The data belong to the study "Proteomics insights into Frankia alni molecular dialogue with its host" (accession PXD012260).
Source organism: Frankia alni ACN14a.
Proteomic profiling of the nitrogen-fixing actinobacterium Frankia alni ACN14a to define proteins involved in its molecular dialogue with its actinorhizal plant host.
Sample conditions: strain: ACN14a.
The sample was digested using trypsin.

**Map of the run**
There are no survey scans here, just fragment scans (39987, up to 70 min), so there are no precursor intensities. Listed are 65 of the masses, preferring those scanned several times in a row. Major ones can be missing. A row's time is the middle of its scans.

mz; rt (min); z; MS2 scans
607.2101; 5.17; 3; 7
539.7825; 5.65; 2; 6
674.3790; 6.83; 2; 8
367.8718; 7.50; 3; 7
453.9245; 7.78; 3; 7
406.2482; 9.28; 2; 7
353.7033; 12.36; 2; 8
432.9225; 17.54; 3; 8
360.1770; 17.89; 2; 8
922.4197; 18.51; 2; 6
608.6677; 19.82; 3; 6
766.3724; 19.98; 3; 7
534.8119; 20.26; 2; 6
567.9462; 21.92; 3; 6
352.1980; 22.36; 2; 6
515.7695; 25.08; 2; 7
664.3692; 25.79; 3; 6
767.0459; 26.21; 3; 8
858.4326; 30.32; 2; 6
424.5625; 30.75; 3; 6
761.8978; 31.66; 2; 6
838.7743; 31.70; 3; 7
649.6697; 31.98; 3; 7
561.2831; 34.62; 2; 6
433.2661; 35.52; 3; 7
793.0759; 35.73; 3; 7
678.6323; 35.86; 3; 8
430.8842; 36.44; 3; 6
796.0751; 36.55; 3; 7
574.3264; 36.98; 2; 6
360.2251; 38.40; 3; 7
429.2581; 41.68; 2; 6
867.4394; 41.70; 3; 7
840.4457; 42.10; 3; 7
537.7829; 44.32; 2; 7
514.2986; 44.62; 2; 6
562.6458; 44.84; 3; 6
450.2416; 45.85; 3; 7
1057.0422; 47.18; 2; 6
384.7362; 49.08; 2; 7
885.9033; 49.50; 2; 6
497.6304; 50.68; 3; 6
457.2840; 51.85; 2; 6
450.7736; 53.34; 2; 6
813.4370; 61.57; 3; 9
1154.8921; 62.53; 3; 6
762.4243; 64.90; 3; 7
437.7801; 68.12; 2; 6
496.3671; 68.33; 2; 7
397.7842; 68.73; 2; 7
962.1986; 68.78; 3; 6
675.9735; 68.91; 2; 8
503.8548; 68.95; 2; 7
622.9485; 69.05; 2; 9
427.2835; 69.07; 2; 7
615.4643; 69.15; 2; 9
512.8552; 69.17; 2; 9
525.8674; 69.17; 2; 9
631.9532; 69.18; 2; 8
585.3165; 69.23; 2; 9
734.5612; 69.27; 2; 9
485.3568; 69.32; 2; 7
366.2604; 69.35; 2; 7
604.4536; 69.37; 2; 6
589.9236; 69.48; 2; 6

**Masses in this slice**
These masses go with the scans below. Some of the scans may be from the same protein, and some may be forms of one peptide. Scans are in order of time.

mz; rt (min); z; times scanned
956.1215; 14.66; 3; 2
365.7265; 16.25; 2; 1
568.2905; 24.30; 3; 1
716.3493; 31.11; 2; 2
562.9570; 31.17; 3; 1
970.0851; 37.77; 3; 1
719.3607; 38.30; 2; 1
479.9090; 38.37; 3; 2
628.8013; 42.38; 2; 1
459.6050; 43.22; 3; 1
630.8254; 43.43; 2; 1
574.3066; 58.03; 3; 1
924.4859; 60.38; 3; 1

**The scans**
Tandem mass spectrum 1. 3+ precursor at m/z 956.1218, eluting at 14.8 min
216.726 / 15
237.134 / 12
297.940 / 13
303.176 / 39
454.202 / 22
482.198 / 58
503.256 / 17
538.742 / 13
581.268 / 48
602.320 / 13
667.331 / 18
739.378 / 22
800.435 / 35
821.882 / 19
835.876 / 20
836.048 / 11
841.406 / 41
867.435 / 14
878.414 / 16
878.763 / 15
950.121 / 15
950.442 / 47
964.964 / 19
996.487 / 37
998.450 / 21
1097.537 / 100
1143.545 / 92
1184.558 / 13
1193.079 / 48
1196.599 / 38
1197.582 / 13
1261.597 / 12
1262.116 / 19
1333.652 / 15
Shortlist: no reliable match

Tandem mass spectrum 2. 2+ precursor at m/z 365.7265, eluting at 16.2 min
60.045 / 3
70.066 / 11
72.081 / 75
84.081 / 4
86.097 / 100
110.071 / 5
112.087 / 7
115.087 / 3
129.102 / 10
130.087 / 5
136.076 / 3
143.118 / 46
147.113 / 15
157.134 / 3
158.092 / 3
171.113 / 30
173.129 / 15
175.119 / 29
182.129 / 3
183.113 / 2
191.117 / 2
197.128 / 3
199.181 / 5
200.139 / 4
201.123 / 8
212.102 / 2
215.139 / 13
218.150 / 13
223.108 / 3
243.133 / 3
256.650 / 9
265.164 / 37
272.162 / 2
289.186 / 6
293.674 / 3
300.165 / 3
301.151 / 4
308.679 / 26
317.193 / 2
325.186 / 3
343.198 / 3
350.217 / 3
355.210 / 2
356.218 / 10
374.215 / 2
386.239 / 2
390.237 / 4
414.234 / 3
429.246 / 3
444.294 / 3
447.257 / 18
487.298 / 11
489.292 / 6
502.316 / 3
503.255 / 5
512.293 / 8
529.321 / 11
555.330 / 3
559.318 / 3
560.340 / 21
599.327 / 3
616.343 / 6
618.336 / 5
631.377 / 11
Shortlist: {"VALGTAAK": "firm"}
Peak assignments:
y1: 147.113
y2: 218.150
y3: 289.186
y4: 390.237
y5: 447.257
y6: 560.340
y7: 631.377
b2: 171.113
y1-H2O: 129.102
y1-NH3: 130.087
y2-H2O: 200.139
y2-NH3: 201.123
y3-NH3: 272.162
y5-H2O: 429.246
a2: 143.118
int(GTAA): 301.151
int(ALGT): 343.198
Imm-V: 72.081
Imm-K-NH3: 84.081
Imm-L/I: 86.097

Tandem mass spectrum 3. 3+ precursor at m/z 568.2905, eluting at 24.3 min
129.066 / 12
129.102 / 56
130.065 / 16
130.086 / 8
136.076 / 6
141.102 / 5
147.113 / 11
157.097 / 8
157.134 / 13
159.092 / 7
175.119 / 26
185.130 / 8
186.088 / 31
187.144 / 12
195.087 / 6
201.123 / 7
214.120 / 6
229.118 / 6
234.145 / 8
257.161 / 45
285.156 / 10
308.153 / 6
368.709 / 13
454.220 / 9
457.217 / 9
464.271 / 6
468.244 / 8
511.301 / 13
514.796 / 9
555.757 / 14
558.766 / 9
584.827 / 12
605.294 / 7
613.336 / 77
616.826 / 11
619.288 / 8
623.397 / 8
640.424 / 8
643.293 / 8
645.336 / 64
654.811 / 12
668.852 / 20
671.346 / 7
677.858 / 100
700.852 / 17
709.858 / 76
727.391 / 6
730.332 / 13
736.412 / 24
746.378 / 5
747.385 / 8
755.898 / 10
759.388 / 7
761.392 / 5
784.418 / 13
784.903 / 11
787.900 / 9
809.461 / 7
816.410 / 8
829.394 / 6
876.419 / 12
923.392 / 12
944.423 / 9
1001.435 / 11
Shortlist: {"AGGVEGGM(ox)TTGEPLRVR": "firm"}
Peak assignments:
y1: 175.119
y5: 640.424
y8++: 464.271
y9++: 514.796
y11++: 616.826
y12++: 645.336
y13++: 709.858
y14++: 759.388
y15++: 787.900
y16++: 816.410
b2: 129.066
b3: 186.088
b4: 285.156
y2-NH3: 257.161
y5-NH3: 623.397
y7-NH3: 809.461
y11-CH4SO++: 584.827
y12-CH4SO++: 613.336
y13-CH4SO++: 677.858
y13-H2O++: 700.852
y14-CH4SO++: 727.391
y15-CH4SO++: 755.898
y16-CH4SO++: 784.418
int(GGV): 214.120
Probably co-isolated: GRENWSVDGHVAYSK, charge 3, m/z 568.94; its peaks: y1 147.113, y2 234.145, b4 457.217, y4 468.244, b5 643.293, b6 730.332, y7 761.392, b7 829.394, y8 876.419, b8 944.423

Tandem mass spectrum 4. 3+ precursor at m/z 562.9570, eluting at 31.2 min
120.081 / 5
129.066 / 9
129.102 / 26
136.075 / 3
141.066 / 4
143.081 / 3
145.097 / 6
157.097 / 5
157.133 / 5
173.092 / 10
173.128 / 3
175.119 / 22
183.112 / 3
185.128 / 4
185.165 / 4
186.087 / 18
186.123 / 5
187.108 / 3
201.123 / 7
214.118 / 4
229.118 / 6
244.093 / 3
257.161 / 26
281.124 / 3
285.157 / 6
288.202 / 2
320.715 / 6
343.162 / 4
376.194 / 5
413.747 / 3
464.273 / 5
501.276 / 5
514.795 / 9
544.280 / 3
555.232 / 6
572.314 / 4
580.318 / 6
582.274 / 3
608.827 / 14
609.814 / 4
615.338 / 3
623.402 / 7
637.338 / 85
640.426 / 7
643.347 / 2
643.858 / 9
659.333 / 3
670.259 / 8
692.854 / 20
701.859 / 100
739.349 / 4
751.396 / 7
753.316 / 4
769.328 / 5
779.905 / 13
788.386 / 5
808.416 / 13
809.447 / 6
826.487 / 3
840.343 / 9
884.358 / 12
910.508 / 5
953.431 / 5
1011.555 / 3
Compared with scan 3, the neutral mass is about 16.00 Da lighter. Recurring here: scan 3's b2, b3, b4, y1, y5, y8++ and y9++. Shifted by that mass, divided by the ion's charge: scan 3's y11++ to 608.827, y12++ to 637.338, y13++ to 701.859, y14++ to 751.396, y15++ to 779.905.
Shortlist: {"AGGVEGGMTTGEPLRVR": "firm"}
Peak assignments:
y1: 175.119
y5: 640.426
y5++: 320.715
y7: 826.487
y7++: 413.747
y8++: 464.273
y9++: 514.795
y10++: 580.318
y11++: 608.827
y12++: 637.338
y13++: 701.859
y14++: 751.396
y15++: 779.905
y16++: 808.416
b2: 129.066
b3: 186.087
b4: 285.157
y2-NH3: 257.161
y5-NH3: 623.402
y8-NH3: 910.508
y9-NH3: 1011.555
y13-H2O++: 692.854
int(GV-CO): 129.102
int(GV): 157.097
int(VE-CO): 201.123
int(GGV): 214.118
int(VE): 229.118
int(EGG): 244.093
int(GGVE): 343.162
Probably co-isolated: GAIDVDGYC(cam)R, charge 2, m/z 563.25; its peaks: y4 555.232, y5 670.259, y6 769.328, y7 884.358

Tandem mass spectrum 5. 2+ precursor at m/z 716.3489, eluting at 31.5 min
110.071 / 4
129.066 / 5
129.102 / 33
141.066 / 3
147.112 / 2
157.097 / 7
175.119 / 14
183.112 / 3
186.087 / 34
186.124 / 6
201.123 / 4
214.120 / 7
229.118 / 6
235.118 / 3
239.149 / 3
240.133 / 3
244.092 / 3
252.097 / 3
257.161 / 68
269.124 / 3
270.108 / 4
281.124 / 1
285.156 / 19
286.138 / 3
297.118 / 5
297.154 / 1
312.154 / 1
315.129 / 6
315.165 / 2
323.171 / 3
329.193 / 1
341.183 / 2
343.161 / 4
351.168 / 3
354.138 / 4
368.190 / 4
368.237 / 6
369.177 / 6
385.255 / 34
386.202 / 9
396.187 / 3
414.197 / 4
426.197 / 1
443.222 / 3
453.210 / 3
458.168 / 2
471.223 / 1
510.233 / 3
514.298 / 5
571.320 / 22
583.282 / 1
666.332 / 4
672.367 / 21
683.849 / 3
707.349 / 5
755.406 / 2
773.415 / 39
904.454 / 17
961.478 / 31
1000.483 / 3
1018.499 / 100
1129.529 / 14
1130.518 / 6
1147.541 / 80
Against scan 4, the neutral mass is about 255.17 Da lighter. Recurring here: that scan's b2, b3, b4 and y1. Moved by the same mass: scan 4's y5 to 385.255 (y3 here), y7 to 571.320 (y5 here).
Shortlist: {"AGGVEGGMTTGEPLR": "firm"}
Peak assignments:
y1: 175.119
y3: 385.255
y4: 514.298
y5: 571.320
y6: 672.367
y7: 773.415
y8: 904.454
y9: 961.478
y10: 1018.499
y11: 1147.541
b2: 129.066
b3: 186.087
b4: 285.156
b5: 414.197
b6: 471.223
y7-H2O: 755.406
y10-H2O: 1000.483
y11-H2O: 1129.529
y11-NH3: 1130.518
b5-H2O: 396.187
b6-H2O: 453.210
b7-H2O: 510.233
a4: 257.161
a5: 386.202
a6: 443.222
precursor-H2O++: 707.349
int(GV-CO): 129.102
int(GV): 157.097
int(VE-CO): 201.123
int(GGV): 214.120
int(VE): 229.118
int(EGG): 244.092
int(GVE): 286.138
int(GGVE): 343.161

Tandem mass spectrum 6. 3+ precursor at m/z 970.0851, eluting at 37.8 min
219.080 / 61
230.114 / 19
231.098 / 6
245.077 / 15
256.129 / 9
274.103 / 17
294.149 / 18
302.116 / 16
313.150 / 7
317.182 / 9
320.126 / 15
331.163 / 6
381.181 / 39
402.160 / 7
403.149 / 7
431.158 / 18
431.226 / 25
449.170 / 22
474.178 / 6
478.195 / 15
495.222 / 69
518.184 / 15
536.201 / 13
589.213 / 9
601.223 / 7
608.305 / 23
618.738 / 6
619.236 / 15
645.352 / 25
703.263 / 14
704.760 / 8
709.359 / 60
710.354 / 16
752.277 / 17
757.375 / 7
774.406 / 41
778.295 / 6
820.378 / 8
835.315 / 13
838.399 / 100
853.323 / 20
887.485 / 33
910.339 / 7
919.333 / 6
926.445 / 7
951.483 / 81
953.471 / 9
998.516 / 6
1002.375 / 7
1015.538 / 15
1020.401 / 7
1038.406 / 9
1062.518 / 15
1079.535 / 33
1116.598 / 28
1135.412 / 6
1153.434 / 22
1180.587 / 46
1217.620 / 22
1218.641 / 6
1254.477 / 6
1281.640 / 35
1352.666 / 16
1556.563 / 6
Shortlist: unknown
Several fragments fit a peptide of similar m/z: M(ox)ATESTDTGGADTGDEATTQIETLNSM(ox)K, charge 3, m/z 969.75; its peaks: b2 219.080, y2 294.149, b3 320.126, y3 381.181, b4 449.170, y4 495.222, b5 536.201, y5 608.305, y6 709.359, b7 752.277, y7 838.399, b8 853.323, b9 910.339, y8 951.483, b11 1038.406, y9 1079.535, b12 1153.434, y10 1180.587, b13 1254.477, y11 1281.640, y12 1352.666

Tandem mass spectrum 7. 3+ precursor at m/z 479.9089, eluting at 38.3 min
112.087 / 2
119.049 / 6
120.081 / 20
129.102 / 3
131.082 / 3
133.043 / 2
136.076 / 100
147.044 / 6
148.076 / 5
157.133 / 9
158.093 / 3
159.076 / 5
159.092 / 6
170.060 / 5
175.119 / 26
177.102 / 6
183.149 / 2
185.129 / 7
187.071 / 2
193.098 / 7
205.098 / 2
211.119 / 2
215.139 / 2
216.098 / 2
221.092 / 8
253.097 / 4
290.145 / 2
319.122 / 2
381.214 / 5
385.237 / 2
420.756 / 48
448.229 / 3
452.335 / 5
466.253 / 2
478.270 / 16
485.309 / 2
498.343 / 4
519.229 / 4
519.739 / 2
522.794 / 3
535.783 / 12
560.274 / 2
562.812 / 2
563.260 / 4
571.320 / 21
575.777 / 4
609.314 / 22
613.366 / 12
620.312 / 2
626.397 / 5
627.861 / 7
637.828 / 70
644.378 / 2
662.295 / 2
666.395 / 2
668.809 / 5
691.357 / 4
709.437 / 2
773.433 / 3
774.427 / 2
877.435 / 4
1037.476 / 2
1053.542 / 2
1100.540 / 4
Shortlist: {"YGFDDARPVLER": "firm"}
Peak assignments:
y1: 175.119
y5: 613.366
y6++: 385.237
y7++: 420.756
y8++: 478.270
y9++: 535.783
y10++: 609.314
y11++: 637.828
b2: 221.092
y1-NH3: 158.093
a2: 193.098
int(DA-CO): 159.076
int(GF-CO): 177.102
int(DA): 187.071
int(GF): 205.098
Imm-R-NH3: 112.087
Imm-F: 120.081
Imm-Y: 136.076

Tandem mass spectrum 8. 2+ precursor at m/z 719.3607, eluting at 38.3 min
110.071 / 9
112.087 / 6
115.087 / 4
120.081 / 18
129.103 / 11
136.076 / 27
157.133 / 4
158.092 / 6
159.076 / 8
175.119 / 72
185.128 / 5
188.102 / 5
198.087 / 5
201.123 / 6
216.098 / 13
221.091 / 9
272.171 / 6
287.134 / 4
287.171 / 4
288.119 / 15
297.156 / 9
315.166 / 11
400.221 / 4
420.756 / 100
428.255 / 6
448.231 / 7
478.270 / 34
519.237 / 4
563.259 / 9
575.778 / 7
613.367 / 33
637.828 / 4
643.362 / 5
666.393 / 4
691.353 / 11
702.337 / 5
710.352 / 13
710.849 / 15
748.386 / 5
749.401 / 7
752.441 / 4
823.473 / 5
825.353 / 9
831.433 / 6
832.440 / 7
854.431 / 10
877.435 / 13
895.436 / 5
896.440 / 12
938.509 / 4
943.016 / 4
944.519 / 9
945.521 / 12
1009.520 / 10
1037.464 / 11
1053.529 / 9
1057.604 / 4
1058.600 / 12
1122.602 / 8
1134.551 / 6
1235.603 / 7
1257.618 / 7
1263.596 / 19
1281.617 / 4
The same neutral mass as scan 7, at another charge and at about the same time. Recurring here: scan 7's b2, y1, y5, y7++, y8++ and y11++.
Shortlist: {"YGFDDARPVLER": "firm"}
Peak assignments:
y1: 175.119
y5: 613.367
y7++: 420.756
y8++: 478.270
y11++: 637.828
b2: 221.091
b7: 825.353
b10: 1134.551
b11: 1263.596
y1-NH3: 158.092
y2-NH3: 287.134
y3-NH3: 400.221
y6-NH3: 752.441
y7-NH3: 823.473
y8-NH3: 938.509
y9-NH3: 1053.529
y11-NH3: 1257.618
a11: 1235.603
precursor-H2O++: 710.352
precursor-NH3++: 710.849
Imm-R-NH3: 112.087
Imm-F: 120.081
Imm-Y: 136.076

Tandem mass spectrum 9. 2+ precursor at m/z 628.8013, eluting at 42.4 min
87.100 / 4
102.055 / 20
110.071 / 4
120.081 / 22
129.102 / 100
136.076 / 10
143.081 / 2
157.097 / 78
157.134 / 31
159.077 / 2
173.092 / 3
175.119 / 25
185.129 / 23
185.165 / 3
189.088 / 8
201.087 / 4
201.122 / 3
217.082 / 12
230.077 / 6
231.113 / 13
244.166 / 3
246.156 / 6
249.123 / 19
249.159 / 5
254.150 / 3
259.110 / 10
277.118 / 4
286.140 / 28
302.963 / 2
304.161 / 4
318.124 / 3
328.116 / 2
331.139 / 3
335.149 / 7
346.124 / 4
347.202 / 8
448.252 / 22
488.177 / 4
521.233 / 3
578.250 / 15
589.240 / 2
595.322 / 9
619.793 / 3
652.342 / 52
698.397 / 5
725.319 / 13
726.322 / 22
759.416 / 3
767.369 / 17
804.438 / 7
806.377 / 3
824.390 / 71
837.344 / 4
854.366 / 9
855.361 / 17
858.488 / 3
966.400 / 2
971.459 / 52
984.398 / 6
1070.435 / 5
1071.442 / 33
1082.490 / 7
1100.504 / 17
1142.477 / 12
Shortlist: {"GVEFGDGFTTAR": "firm"}
Peak assignments:
y1: 175.119
y2: 246.156
y3: 347.202
y4: 448.252
y5: 595.322
y6: 652.342
y7: 767.369
y8: 824.390
y9: 971.459
y10: 1100.504
b2: 157.097
b3: 286.140
b11: 1082.490
y8-H2O: 806.377
a2: 129.102
precursor-H2O++: 619.793
int(TA): 173.092
int(GDG): 230.077
int(FT-H2O): 231.113
int(FT): 249.123
int(EF-H2O): 259.110
int(EF): 277.118
Imm-E: 102.055
Imm-F: 120.081
Probably co-isolated: LASEEFGWC(cam)R, charge 2, m/z 627.78; its peaks: b2 185.129, y2 335.149, y3 521.233, y4 578.250, y5 725.319, y6 854.366, y8 1070.435

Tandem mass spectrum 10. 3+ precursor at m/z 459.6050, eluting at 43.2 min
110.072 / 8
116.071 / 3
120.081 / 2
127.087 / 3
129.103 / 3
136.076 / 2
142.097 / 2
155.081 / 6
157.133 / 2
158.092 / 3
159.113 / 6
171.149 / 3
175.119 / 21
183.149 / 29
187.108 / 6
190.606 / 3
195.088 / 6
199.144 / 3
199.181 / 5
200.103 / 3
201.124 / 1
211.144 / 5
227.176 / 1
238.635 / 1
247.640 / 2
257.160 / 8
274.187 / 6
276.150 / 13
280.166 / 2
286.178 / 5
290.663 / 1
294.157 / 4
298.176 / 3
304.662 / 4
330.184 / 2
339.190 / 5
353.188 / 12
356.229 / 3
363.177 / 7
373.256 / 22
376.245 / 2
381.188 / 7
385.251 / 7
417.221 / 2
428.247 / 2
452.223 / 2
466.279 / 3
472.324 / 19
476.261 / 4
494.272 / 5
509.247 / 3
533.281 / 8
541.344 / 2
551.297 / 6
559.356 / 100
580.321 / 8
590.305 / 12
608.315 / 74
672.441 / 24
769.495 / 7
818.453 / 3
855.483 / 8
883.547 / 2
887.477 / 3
Shortlist: {"HGVSLGGPISVVVR": "firm"}
Peak assignments:
y1: 175.119
y2: 274.187
y3: 373.256
y4: 472.324
y5: 559.356
y6: 672.441
y7: 769.495
y7++: 385.251
b2: 195.088
b3: 294.157
b4: 381.188
b5: 494.272
b5++: 247.640
b6: 551.297
b6++: 276.150
b7: 608.315
b7++: 304.662
b8++: 353.188
b9: 818.453
y1-NH3: 158.092
y2-NH3: 257.160
y3-NH3: 356.229
y5-H2O: 541.344
y7-H2O++: 376.245
b4-H2O: 363.177
b5-H2O: 476.261
b5-H2O++: 238.635
b6-H2O: 533.281
b7-H2O: 590.305
b10-H2O: 887.477
a5: 466.279
a7: 580.321
int(GP-CO): 127.087
int(GP): 155.081
int(VS-CO): 159.113
int(VV-CO): 171.149
int(PI-CO): 183.149
int(VS): 187.108
int(VV): 199.144
int(SL): 201.124
int(PI): 211.144
int(PIS-H2O): 280.166
int(SVV): 286.178
int(PIS): 298.176
Imm-H: 110.072

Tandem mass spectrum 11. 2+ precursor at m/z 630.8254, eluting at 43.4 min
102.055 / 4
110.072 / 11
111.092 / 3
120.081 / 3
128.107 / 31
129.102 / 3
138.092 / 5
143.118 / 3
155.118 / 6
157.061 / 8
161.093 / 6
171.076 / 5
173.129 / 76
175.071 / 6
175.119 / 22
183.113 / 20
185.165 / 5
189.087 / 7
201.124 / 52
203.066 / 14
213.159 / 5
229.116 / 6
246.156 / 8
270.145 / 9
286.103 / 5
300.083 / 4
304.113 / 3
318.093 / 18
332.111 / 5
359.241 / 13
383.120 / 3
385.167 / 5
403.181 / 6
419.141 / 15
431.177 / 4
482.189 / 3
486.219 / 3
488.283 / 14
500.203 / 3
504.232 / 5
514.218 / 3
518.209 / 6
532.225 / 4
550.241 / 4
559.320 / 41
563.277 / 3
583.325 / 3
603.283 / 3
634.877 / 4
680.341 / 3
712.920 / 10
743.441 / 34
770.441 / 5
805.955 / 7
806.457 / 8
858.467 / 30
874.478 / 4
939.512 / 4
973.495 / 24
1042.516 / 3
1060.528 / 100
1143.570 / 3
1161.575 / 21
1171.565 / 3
Shortlist: {"VTSDDIAAELAR": "firm"}
Peak assignments:
y1: 175.119
y2: 246.156
y3: 359.241
y4: 488.283
y5: 559.320
y7: 743.441
y8: 858.467
y9: 973.495
y10: 1060.528
y11: 1161.575
b2: 201.124
b4: 403.181
b5: 518.209
y10-H2O: 1042.516
y11-H2O: 1143.570
b2-H2O: 183.113
b3-H2O: 270.145
b5-H2O: 500.203
a2: 173.129
int(TS-CO): 161.093
int(TS-H2O): 171.076
int(SD-CO): 175.071
int(TS): 189.087
int(SD): 203.066
int(DI): 229.116
int(TSD-H2O): 286.103
int(SDD-H2O): 300.083
int(TSD): 304.113
int(SDD): 318.093
int(TSDD): 419.141
int(SDDI): 431.177
Imm-E: 102.055

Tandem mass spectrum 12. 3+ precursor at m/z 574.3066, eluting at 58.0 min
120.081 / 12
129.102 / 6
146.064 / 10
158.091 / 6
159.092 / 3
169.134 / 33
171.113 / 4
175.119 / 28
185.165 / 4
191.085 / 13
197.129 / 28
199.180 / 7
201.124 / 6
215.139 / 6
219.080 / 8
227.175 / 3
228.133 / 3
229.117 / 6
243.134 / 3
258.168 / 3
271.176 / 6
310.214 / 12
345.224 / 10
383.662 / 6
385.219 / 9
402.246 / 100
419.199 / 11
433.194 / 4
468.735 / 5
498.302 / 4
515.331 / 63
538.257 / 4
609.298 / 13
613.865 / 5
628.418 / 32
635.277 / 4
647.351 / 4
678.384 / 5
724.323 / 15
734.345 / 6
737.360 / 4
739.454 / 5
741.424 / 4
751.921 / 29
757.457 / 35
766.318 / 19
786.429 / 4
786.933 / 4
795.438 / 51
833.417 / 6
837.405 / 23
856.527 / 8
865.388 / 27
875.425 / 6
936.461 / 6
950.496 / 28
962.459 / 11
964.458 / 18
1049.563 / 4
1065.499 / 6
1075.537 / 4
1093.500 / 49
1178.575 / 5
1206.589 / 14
Shortlist: {"MSFERDVVELLGGLR": "firm"}
Peak assignments:
y1: 175.119
y3: 345.224
y4: 402.246
y5: 515.331
y5++: 258.168
y6: 628.418
y7: 757.457
y8: 856.527
y11++: 613.865
y12++: 678.384
y13++: 751.921
y14++: 795.438
b2: 219.080
b6: 766.318
b6++: 383.662
b7: 865.388
b7++: 433.194
b8: 964.458
b9: 1093.500
b10: 1206.589
y1-NH3: 158.091
y2-NH3: 271.176
y4-NH3: 385.219
y5-NH3: 498.302
y7-H2O: 739.454
y14-H2O++: 786.429
a2: 191.085
a8: 936.461
a9: 1065.499
int(LG): 171.113
int(LL-CO): 199.180
int(VE-CO): 201.124
int(EL-CO): 215.139
int(LL): 227.175
int(LGG): 228.133
int(VE): 229.117
int(EL): 243.134
Imm-F: 120.081
y14-H2O++ 13C: 786.933

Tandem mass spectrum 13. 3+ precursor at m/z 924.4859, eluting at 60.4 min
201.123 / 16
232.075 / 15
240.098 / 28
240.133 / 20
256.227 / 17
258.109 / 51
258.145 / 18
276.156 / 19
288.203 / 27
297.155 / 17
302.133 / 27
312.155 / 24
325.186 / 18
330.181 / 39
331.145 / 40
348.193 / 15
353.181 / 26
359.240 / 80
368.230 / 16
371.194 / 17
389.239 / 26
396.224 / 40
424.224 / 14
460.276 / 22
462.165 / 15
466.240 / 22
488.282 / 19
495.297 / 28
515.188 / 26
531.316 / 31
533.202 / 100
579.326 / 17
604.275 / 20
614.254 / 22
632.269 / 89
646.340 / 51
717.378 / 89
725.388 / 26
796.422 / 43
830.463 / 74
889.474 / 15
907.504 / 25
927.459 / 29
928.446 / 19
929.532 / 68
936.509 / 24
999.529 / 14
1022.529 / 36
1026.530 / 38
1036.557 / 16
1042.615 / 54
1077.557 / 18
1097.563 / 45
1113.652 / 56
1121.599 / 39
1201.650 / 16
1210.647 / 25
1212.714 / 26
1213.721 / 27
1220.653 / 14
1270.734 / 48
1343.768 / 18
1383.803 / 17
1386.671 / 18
Shortlist: {"SDVC(cam)AVPAAGVVTEAMVALVLADAALEK picked at isotope +1": "firm"}
Peak assignments:
y2: 276.156
y3: 389.239
y4: 460.276
y5: 531.316
y6: 646.340
y7: 717.378
y8: 830.463
y9: 929.532
y10: 1042.615
y11: 1113.652
y12: 1212.714
y13: 1343.768
b3: 302.133
b4: 462.165
b5: 533.202
b6: 632.269
y2-H2O: 258.145
b5-H2O: 515.188
b6-H2O: 614.254
a6: 604.275
int(VT): 201.123
int(C(cam)A): 232.075
int(PAA): 240.133
int(ADA): 258.109
int(PAAG): 297.155
int(VC(cam)A): 331.145
int(LADA): 371.194
int(PAAGV): 396.224
y12 13C: 1213.721

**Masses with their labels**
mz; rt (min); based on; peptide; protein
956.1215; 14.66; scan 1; unlabelled; -
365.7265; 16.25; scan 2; VALGTAAK; aroC
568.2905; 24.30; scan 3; AGGVEGGM(ox)TTGEPLRVR; aroC
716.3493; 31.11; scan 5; AGGVEGGMTTGEPLR; aroC
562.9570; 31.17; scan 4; AGGVEGGMTTGEPLRVR; aroC
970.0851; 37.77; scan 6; unlabelled; -
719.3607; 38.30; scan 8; YGFDDARPVLER; aroC
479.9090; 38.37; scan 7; YGFDDARPVLER; aroC
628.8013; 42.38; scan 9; GVEFGDGFTTAR; aroC
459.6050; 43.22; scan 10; HGVSLGGPISVVVR; aroC
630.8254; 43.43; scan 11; VTSDDIAAELAR; aroC
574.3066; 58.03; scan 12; MSFERDVVELLGGLR; aroC
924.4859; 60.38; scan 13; SDVC(cam)AVPAAGVVTEAMVALVLADAALEK picked at isotope +1; aroC

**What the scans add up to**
- Scans 2, 3, 4, 5, 7, 8, 9, 10, 11, 12 and 13: 9 peptides of Chorismate synthase (aroC, Q0RF70). These scans cover residues 28-39, 50-78, 124-135, 145-152, 259-270, 297-313 and 344-371 of its 394 residues.